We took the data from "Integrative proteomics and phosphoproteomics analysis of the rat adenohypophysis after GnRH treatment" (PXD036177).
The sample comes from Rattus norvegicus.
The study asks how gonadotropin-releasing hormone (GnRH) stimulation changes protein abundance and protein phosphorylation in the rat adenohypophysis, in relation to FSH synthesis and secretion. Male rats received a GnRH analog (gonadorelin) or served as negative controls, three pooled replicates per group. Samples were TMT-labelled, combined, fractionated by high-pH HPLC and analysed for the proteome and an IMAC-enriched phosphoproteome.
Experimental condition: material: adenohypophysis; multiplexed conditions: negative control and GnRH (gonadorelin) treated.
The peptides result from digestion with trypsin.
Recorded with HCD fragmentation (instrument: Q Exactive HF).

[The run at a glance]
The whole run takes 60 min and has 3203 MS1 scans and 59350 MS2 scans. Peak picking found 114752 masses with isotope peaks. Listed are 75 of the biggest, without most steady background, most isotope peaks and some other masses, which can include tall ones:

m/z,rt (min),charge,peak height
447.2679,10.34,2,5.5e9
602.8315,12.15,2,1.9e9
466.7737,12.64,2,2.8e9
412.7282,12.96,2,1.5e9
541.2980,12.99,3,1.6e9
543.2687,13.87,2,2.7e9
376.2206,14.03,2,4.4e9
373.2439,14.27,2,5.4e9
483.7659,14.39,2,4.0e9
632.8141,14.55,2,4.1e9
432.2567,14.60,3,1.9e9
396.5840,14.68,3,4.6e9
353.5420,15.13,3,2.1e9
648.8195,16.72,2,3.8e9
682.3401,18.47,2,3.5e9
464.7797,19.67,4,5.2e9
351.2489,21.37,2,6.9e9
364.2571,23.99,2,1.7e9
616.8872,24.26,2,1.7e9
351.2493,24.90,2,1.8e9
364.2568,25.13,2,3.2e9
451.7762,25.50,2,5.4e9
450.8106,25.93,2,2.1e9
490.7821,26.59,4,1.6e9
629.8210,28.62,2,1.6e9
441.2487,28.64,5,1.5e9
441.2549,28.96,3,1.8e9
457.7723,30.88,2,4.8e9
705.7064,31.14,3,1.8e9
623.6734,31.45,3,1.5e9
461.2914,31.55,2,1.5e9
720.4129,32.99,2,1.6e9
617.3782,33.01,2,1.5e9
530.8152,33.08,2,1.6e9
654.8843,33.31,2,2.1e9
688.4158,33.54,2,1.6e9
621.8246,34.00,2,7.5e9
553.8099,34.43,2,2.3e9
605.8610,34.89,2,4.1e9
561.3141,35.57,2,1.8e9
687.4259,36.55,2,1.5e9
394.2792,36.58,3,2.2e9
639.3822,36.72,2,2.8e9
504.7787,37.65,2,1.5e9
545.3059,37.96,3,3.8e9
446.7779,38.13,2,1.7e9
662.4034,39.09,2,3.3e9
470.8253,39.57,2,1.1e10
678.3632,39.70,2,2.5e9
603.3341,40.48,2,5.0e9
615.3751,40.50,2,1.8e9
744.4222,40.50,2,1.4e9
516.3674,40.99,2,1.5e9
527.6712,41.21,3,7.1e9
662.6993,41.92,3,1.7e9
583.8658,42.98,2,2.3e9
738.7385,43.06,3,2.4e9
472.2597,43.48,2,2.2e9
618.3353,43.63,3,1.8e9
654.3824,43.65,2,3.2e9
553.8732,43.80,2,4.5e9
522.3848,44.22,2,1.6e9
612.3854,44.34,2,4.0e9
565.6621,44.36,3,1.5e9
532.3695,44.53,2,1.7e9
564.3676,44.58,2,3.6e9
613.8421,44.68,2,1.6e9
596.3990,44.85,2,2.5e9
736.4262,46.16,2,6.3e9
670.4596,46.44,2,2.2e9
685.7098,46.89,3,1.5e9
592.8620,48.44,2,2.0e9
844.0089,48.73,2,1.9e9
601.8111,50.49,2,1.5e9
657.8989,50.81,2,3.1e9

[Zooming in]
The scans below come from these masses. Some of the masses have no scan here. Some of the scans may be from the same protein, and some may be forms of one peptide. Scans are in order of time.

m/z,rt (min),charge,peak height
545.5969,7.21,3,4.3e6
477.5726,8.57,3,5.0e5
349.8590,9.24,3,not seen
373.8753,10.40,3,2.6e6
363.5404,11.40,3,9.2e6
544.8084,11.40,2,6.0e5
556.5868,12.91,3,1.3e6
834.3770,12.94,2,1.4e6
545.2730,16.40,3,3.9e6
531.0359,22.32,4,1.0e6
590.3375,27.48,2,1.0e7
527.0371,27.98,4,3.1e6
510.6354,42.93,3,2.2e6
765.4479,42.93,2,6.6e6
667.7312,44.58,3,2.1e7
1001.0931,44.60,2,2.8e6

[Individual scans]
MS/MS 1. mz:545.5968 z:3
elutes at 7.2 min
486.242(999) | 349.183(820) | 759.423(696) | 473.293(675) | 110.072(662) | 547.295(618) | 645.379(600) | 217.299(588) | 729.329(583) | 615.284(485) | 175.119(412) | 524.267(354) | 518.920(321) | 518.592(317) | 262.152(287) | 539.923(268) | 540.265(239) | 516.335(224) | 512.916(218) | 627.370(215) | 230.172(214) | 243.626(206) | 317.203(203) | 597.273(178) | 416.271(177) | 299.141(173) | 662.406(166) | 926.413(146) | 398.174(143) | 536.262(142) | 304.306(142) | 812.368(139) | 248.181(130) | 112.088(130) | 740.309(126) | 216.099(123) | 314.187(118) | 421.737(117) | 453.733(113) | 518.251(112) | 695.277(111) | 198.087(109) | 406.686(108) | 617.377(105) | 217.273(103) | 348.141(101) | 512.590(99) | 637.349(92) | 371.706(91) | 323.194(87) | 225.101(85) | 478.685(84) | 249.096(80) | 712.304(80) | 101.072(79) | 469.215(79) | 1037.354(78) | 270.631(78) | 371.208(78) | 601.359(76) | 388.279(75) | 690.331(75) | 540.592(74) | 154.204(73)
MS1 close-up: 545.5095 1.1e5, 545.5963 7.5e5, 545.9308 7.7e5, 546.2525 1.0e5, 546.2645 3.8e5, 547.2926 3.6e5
Assignments:
175.119: y1
262.152: y2
349.183: y3
486.242: y4
243.626: y4++
615.284: y5
729.329: y6
317.203: b1
416.271: b2
473.293: b3
645.379: b5
759.423: b6
469.215: y4-NH3
597.273: y5-H2O
299.141: y5-H2O++
712.304: y6-NH3
812.368: y7-CH4SO
926.413: y8-CH4SO
627.370: b5-H2O
388.279: a2
524.267: precursor-CH4SO+++
539.923: precursor-NH3+++
198.087: internal TN-H2O
216.099: internal TN
225.101: internal HS
110.072: immonium H
112.088: immonium R-NH3
230.172: intact tag
First choice: (+229.16)-SVGATNM(+15.99)NEHSSR
Match probability: 0.99

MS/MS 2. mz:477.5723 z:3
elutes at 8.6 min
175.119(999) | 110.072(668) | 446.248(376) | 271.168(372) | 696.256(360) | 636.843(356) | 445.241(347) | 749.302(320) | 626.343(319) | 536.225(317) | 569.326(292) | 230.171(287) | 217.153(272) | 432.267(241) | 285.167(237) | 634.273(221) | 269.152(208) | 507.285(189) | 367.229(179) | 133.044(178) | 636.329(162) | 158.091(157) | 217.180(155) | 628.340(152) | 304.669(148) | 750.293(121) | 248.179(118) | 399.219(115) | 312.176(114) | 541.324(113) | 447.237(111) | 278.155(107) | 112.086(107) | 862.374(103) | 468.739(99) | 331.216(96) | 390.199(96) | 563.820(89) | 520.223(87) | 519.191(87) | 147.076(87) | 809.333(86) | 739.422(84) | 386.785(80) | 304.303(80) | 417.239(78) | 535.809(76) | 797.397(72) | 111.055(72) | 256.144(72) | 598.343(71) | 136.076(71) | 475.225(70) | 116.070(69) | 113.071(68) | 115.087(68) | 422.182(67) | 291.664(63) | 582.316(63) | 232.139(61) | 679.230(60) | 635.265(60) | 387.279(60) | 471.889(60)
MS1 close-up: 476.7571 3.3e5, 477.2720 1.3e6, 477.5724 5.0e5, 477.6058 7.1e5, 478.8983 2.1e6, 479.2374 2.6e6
Assignments:
175.119: y1
520.223: y4
634.273: y5
749.302: y6
862.374: y7
331.216: b1
432.267: b2
569.326: b3
285.167: b3++
399.219: b5++
158.091: y1-NH3
447.237: b6-H2O++
541.324: a3
471.889: precursor-NH3+++
110.072: immonium H
112.086: immonium R-NH3
133.044: immonium C(cam)
230.171: intact tag
First choice: (+229.16)-TTHLDNNC(+57.02)AR
Match probability: 0.99

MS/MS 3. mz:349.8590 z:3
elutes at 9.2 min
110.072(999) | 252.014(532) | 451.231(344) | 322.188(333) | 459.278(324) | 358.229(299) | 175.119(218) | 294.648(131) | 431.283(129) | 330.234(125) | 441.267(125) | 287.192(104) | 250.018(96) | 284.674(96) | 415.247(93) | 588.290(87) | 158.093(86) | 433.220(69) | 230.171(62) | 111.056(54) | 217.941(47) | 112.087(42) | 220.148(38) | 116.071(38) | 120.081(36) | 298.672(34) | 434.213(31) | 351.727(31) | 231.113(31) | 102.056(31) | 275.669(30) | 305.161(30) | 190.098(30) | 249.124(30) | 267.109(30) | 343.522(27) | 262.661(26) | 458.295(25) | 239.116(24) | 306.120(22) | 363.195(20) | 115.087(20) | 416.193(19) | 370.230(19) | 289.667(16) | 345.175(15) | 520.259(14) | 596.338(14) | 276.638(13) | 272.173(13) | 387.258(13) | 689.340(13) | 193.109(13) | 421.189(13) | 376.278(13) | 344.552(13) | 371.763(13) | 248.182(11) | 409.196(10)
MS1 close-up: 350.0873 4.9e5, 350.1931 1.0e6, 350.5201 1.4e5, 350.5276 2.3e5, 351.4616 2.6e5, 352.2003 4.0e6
Assignments:
175.119: y1
322.188: y2
451.231: y3
588.290: y4
294.648: y4++
689.340: y5
345.175: y5++
287.192: b1
358.229: b2
459.278: b3
596.338: b4
298.672: b4++
363.195: b5++
158.093: y1-NH3
305.161: y2-NH3
433.220: y3-H2O
441.267: b3-H2O
289.667: b4-H2O++
330.234: a2
431.283: a3
343.522: precursor-H2O+++
239.116: internal TH
267.109: internal HE
102.056: immonium E
110.072: immonium H
112.087: immonium R-NH3
120.081: immonium F
230.171: intact tag
First choice: (+229.16)-GATHEFR at M+1
Match probability: 0.99

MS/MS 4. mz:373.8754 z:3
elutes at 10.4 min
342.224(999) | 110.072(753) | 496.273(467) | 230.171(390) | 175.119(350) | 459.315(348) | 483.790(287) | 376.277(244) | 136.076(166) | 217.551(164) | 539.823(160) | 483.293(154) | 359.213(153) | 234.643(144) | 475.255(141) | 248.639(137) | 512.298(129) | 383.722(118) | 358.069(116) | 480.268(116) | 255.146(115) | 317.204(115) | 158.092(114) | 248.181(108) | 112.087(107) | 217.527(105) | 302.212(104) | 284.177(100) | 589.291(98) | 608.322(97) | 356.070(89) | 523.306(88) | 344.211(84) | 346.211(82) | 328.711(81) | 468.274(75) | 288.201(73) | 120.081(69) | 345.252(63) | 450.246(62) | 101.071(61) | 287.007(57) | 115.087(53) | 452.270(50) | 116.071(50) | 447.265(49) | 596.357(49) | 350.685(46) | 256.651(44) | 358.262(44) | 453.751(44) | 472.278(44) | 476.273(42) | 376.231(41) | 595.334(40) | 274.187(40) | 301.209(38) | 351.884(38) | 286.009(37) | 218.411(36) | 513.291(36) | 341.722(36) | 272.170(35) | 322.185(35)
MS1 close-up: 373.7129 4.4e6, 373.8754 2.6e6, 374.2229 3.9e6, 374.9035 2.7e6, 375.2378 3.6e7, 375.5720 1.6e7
Assignments:
175.119: y1
288.201: y2
512.298: y4
256.651: y4++
317.204: b1
480.268: b2
608.322: b3
158.092: y1-NH3
452.270: a2
101.071: immonium Q
110.072: immonium H
112.087: immonium R-NH3
136.076: immonium Y
230.171: intact tag
First choice: (+229.16)-SYQHSLR
Match probability: 0.95

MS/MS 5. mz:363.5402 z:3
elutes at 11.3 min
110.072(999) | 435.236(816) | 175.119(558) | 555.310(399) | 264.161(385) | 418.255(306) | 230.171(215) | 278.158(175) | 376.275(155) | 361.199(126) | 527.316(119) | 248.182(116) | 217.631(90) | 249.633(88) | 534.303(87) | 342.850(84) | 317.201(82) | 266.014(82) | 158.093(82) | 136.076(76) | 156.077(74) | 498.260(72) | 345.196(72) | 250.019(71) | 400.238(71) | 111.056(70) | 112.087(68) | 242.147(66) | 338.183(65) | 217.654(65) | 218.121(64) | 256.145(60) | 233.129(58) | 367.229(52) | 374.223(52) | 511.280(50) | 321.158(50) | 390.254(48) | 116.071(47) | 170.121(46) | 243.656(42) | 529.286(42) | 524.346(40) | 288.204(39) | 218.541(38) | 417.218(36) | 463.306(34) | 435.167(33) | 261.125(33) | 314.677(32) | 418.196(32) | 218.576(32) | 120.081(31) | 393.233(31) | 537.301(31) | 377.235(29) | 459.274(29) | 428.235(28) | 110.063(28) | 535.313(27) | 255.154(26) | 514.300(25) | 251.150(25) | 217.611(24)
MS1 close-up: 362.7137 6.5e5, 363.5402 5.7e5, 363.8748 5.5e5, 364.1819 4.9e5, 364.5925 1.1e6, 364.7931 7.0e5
Assignments:
175.119: y1
338.183: y2
435.236: y3
218.121: y3++
534.303: y4
317.201: b1
418.255: b2
555.310: b3
278.158: b3++
158.093: y1-NH3
321.158: y2-NH3
400.238: b2-H2O
537.301: b3-H2O
390.254: a2
527.316: a3
233.129: internal PY-CO
261.125: internal PY
110.072: immonium H
112.087: immonium R-NH3
136.076: immonium Y
230.171: intact tag
First choice: (+229.16)-STHVPYR
Match probability: 0.99

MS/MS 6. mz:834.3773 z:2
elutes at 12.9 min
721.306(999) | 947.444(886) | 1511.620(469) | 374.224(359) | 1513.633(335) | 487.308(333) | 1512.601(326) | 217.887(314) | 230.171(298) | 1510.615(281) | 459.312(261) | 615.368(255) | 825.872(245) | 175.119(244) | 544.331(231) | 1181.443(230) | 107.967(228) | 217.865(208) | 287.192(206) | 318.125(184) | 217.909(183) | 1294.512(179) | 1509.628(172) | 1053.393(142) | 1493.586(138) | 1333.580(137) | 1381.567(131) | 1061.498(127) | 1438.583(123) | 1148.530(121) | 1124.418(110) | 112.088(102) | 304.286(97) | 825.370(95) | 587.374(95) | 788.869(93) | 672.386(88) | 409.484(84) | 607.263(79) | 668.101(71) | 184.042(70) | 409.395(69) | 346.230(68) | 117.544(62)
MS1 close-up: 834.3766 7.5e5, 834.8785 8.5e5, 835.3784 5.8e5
Assignments:
175.119: y1
607.263: y5
721.306: y6
1053.393: y9
1124.418: y10
1181.443: y11
1294.512: y12
1381.567: y13
287.192: b1
374.224: b2
487.308: b3
544.331: b4
615.368: b5
672.386: b6
947.444: b8
1061.498: b9
1148.530: b10
318.125: y2-NH3
346.230: a2
459.312: a3
587.374: a5
825.370: precursor-H2O++
825.872: precursor-NH3++
112.088: immonium R-NH3
230.171: intact tag
First choice: (+229.16)-GSLGAGC(+57.02)DNSGQC(+57.02)R
Match probability: 0.99

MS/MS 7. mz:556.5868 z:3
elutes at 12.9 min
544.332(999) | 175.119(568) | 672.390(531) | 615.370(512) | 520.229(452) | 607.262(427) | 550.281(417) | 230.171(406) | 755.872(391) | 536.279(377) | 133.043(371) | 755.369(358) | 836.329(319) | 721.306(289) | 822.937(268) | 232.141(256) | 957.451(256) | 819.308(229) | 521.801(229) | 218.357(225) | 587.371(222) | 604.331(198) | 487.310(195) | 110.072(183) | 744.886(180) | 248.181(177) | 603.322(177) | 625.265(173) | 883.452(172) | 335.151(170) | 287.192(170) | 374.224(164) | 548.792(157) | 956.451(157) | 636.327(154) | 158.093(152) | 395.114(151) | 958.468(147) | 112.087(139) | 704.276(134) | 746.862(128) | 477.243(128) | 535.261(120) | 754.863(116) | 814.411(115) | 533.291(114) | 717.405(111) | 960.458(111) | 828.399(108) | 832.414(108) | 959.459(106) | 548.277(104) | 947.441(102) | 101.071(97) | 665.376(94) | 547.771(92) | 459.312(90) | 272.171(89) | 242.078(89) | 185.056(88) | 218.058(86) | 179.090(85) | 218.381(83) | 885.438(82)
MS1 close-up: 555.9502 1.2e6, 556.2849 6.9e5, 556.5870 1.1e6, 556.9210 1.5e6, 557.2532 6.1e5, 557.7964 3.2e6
Same neutral mass as scan 6, at another charge and at about the same time. Recurring here: scan 6's b3, b4, b5, b6, b8, y1, y5 and y6.
Assignments:
175.119: y1
335.151: y2
520.229: y4
607.262: y5
721.306: y6
836.329: y7
287.192: b1
374.224: b2
487.310: b3
544.332: b4
615.370: b5
672.390: b6
832.414: b7
947.441: b8
158.093: y1-NH3
704.276: y6-NH3
819.308: y7-NH3
814.411: b7-H2O
459.312: a3
587.371: a5
218.058: internal GC(+57.02)
101.071: immonium Q
112.087: immonium R-NH3
133.043: immonium C(cam)
230.171: intact tag
First choice: (+229.16)-GSLGAGC(+57.02)DNSGQC(+57.02)R
Match probability: 0.99

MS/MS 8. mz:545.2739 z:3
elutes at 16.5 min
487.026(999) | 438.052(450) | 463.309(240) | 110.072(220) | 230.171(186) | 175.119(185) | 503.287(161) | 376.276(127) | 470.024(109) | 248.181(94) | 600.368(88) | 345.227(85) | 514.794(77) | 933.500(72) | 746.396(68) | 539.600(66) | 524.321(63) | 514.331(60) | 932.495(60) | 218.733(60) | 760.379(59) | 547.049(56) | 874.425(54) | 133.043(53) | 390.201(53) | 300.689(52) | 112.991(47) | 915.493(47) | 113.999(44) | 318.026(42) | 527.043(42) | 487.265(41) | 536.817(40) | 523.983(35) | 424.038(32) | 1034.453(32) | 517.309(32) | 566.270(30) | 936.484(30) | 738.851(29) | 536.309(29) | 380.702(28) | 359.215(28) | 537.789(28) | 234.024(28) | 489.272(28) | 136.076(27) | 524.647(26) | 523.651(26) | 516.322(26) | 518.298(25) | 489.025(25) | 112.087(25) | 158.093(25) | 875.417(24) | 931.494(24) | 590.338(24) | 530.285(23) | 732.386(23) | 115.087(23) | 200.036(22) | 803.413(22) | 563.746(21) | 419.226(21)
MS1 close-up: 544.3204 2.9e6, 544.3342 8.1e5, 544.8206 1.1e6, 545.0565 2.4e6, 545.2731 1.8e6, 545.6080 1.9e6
Assignments:
376.276: y1
463.309: y2
600.368: y3
300.689: y3++
380.702: y4++
566.270: y7++
390.201: b1
503.287: b2
760.379: b4
874.425: b5
1034.453: b6
539.600: precursor-NH3+++
110.072: immonium H
133.043: immonium C(cam)
230.171: intact tag
First choice: (+229.16)-C(+57.02)LPC(+57.02)NC(+57.02)HSK(+229.16)
Match probability: 0.99

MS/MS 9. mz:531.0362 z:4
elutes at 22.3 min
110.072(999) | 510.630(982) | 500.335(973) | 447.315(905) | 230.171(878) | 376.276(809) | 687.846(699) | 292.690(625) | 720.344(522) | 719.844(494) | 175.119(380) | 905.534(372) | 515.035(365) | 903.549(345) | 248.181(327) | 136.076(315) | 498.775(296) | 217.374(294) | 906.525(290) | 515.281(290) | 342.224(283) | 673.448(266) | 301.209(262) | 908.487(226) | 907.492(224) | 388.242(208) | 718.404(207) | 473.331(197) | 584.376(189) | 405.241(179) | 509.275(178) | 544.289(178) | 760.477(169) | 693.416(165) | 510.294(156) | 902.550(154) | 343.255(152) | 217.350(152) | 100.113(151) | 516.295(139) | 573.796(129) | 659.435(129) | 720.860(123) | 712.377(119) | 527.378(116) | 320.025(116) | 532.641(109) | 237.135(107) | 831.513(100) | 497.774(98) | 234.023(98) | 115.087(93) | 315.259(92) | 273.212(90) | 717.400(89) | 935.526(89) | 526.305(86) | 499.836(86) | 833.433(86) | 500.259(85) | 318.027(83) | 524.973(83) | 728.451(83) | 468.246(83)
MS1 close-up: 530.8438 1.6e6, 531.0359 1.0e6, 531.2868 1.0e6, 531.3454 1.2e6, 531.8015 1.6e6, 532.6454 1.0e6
Assignments:
376.276: y1
447.315: y2
584.376: y3
292.690: y3++
342.224: y4++
468.246: b5++
719.844: b9++
515.035: precursor-CH4SO++++
110.072: immonium H
136.076: immonium Y
230.171: intact tag
515.281: precursor-CH4SO++++ isotope
720.344: b9++ isotope
First choice: (+229.16)-RQEYEM(+15.99)QLDVHAK(+229.16)
Match probability: 0.90

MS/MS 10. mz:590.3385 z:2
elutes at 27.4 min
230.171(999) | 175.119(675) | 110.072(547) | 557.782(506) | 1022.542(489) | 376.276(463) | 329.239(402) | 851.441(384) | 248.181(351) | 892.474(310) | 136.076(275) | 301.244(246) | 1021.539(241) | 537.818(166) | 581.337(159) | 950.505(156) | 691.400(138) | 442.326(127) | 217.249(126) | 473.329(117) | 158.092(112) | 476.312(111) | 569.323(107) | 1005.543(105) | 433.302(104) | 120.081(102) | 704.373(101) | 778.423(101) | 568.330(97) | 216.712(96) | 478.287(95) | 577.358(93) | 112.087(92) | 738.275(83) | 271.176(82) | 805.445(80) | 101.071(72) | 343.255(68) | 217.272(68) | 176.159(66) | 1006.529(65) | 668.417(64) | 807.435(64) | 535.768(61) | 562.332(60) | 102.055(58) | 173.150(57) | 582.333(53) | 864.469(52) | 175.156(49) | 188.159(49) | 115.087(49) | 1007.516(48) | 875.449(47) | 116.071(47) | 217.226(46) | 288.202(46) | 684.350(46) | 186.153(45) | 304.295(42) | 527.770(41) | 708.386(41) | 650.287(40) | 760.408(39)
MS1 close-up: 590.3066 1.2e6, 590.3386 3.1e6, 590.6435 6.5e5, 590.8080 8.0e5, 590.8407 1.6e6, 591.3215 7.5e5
Assignments:
175.119: y1
288.202: y2
704.373: y6
851.441: y7
329.239: b1
476.312: b2
577.358: b3
691.400: b4
778.423: b5
892.474: b6
1005.543: b7
158.092: y1-NH3
271.176: y2-NH3
760.408: b5-H2O
875.449: b6-NH3
301.244: a1
581.337: precursor-H2O++
112.087: immonium R-NH3
120.081: immonium F
230.171: intact tag
First choice: (+229.16)-VFTNSNIR
Match probability: 0.99

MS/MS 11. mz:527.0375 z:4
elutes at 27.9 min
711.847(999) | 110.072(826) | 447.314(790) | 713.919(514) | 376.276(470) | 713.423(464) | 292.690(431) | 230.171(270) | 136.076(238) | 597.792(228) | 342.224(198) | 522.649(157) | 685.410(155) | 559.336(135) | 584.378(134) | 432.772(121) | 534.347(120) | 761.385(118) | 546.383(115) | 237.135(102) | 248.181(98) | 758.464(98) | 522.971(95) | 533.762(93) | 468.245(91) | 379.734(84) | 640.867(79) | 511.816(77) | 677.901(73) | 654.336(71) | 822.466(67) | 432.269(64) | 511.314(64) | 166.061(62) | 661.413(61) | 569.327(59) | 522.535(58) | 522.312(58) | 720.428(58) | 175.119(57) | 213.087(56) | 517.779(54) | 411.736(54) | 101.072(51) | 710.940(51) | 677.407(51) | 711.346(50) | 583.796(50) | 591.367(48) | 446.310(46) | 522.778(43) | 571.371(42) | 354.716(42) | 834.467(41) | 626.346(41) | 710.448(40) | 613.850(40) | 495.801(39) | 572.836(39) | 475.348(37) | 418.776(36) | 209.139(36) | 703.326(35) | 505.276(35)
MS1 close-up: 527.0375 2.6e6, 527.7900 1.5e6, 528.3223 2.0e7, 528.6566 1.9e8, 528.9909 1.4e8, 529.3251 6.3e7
Relative to scan 9, this peptide measures about 15.99 Da lighter. Recurring here: that scan's b5++, y1, y2, y3, y3++ and y4++. Shifted by that mass, divided by the ion's charge: scan 9's b9++ to 711.847.
Assignments:
376.276: y1
447.314: y2
584.378: y3
292.690: y3++
342.224: y4++
468.245: b5++
533.762: b6++
597.792: b7++
654.336: b8++
711.847: b9++
761.385: b10++
626.346: b3-NH3
522.535: precursor-H2O++++
522.778: precursor-NH3++++
209.139: internal VH-CO
237.135: internal VH
101.072: immonium Q
110.072: immonium H
136.076: immonium Y
230.171: intact tag
First choice: (+229.16)-RQEYEMQLDVHAK(+229.16)
Match probability: 0.99

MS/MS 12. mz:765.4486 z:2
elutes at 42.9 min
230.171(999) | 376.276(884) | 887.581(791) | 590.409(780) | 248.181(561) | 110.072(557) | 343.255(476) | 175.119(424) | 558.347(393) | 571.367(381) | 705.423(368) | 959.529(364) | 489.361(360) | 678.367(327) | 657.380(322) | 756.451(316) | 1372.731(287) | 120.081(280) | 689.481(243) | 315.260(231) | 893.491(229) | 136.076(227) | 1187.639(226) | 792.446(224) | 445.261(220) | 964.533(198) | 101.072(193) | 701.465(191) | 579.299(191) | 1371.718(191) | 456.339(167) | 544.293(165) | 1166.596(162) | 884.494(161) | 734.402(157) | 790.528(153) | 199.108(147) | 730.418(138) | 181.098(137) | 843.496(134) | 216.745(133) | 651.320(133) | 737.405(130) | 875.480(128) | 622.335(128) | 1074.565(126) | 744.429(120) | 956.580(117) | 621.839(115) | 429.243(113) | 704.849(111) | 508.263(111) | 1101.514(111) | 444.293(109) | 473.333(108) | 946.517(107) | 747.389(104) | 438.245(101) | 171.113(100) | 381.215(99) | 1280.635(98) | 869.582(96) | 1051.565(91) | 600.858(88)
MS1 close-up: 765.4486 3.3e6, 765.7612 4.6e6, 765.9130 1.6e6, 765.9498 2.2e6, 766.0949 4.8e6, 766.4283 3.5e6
Assignments:
175.119: y1
959.529: y9
1074.565: y10
1187.639: y11
343.255: b1
456.339: b2
571.367: b3
315.260: a1
101.072: immonium Q
230.171: intact tag
First choice: (+229.16)-LLDSASQLQGIR
Match probability: 0.90

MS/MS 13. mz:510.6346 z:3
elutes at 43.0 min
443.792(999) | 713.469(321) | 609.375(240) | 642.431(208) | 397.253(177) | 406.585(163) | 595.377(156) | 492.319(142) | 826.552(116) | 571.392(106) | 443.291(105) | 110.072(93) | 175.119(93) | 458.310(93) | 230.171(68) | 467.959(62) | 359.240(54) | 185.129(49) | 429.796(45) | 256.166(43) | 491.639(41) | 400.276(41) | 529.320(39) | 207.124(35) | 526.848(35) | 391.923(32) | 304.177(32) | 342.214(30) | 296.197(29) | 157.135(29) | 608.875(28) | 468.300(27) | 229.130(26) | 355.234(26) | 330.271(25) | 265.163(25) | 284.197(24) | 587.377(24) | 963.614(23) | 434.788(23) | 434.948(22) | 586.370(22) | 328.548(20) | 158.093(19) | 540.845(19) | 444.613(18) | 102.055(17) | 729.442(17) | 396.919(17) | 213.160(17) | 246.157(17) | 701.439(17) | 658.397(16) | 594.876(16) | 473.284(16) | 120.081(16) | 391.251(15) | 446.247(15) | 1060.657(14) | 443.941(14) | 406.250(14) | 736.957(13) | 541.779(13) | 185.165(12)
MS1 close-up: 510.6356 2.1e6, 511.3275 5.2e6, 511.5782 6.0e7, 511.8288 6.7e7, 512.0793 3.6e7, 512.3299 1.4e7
Assignments:
175.119: y1
473.284: y4
586.370: y5
658.397: b4
729.442: b5
158.093: y1-NH3
701.439: a5
230.171: intact tag
First choice: (+229.16)-LLDSASQLQGIR
Match probability: 0.90

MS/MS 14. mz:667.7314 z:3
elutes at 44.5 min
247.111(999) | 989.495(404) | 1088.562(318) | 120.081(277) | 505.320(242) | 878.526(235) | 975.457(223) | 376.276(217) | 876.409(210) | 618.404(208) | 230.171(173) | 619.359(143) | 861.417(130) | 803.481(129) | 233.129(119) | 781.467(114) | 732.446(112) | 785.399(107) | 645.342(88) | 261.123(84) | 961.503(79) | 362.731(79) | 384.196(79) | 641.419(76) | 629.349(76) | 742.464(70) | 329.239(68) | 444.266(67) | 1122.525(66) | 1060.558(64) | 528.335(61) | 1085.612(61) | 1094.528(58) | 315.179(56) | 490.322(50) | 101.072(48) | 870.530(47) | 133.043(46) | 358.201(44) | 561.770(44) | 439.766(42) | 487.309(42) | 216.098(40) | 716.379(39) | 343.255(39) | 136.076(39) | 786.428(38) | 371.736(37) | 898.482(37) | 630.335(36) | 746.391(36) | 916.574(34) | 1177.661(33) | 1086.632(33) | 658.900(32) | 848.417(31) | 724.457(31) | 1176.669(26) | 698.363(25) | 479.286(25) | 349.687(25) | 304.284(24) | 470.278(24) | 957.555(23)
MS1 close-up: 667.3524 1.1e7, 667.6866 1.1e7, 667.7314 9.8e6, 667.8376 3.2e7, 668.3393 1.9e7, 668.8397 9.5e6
Assignments:
376.276: y1
505.320: y2
619.359: y3
732.446: y4
803.481: y5
916.574: y6
343.255: b1
528.335: b3
641.419: b4
742.464: b5
870.530: b6
957.555: b7
1085.612: b8
487.309: y2-H2O
724.457: b5-H2O
101.072: immonium Q
230.171: intact tag
First choice: (+229.16)-LANLTQSQIALNEK(+229.16)
Match probability: 0.99

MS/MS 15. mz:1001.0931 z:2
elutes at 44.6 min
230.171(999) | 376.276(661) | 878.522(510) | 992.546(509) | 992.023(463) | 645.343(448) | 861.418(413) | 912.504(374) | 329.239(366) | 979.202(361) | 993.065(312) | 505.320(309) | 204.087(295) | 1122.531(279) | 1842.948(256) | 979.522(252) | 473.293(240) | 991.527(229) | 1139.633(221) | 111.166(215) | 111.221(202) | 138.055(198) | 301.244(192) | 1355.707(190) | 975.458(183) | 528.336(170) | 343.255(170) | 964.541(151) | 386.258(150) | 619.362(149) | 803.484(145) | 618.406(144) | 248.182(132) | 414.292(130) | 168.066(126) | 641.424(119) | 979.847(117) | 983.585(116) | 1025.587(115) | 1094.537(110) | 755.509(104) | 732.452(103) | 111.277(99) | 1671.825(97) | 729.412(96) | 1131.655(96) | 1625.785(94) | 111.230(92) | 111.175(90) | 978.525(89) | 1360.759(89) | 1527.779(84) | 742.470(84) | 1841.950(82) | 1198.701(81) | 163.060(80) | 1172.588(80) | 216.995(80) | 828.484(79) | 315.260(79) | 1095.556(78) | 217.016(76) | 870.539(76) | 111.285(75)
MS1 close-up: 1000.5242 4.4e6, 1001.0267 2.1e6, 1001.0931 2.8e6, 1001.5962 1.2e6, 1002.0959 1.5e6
Same neutral mass as scan 14, in a different charge state and at about the same time. Shared peaks include that scan's b3, b4, b5, y1, y2, y3, y4 and y5.
Assignments:
376.276: y1
505.320: y2
619.362: y3
732.452: y4
803.484: y5
1131.655: y8
1360.759: y10
343.255: b1
414.292: b2
528.336: b3
641.424: b4
742.470: b5
1198.701: b9
315.260: a1
230.171: intact tag
First choice: (+229.16)-LANLTQSQIALNEK(+229.16)
Match probability: 0.99

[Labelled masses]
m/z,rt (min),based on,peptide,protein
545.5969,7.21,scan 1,(+229.16)-SVGATNM(+15.99)NEHSSR,Kif3a
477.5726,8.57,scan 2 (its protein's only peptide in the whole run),(+229.16)-TTHLDNNC(+57.02)AR,Jag2 (rests on one peptide)
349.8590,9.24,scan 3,(+229.16)-GATHEFR at M+1,A2m
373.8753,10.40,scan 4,(+229.16)-SYQHSLR,Lamc2
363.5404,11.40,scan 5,(+229.16)-STHVPYR,Kif3a
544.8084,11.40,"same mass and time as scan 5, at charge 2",(+229.16)-STHVPYR,Kif3a
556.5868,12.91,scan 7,(+229.16)-GSLGAGC(+57.02)DNSGQC(+57.02)R,Lamc2
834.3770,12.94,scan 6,(+229.16)-GSLGAGC(+57.02)DNSGQC(+57.02)R,Lamc2
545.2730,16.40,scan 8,(+229.16)-C(+57.02)LPC(+57.02)NC(+57.02)HSK(+229.16),Lamc2
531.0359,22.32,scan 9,(+229.16)-RQEYEM(+15.99)QLDVHAK(+229.16),A2m
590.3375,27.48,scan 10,(+229.16)-VFTNSNIR,A2m
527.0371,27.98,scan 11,(+229.16)-RQEYEMQLDVHAK(+229.16),A2m
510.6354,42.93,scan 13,(+229.16)-LLDSASQLQGIR,Lamc2
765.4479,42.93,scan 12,(+229.16)-LLDSASQLQGIR,Lamc2
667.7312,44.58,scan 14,(+229.16)-LANLTQSQIALNEK(+229.16),Eif3f
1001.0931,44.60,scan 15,(+229.16)-LANLTQSQIALNEK(+229.16),Eif3f

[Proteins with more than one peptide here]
- Scans 1 and 5: 2 peptides of Kinesin-like protein (Kif3a, A0A8I6AP89). These scans cover residues 207-219 and 292-298 of its 720 residues.
- Scans 3, 9, 10 and 11: 3 peptides of Alpha-2-macroglobulin (A2m, P06238). These scans cover residues 112-118, 316-328 and 682-689 of its 1472 residues.
- Scans 4, 6, 7, 8, 12 and 13: 4 peptides of Laminin subunit gamma 2 (Lamc2, F1LRH4). These scans cover residues 138-160 and 901-919 of its 1249 residues.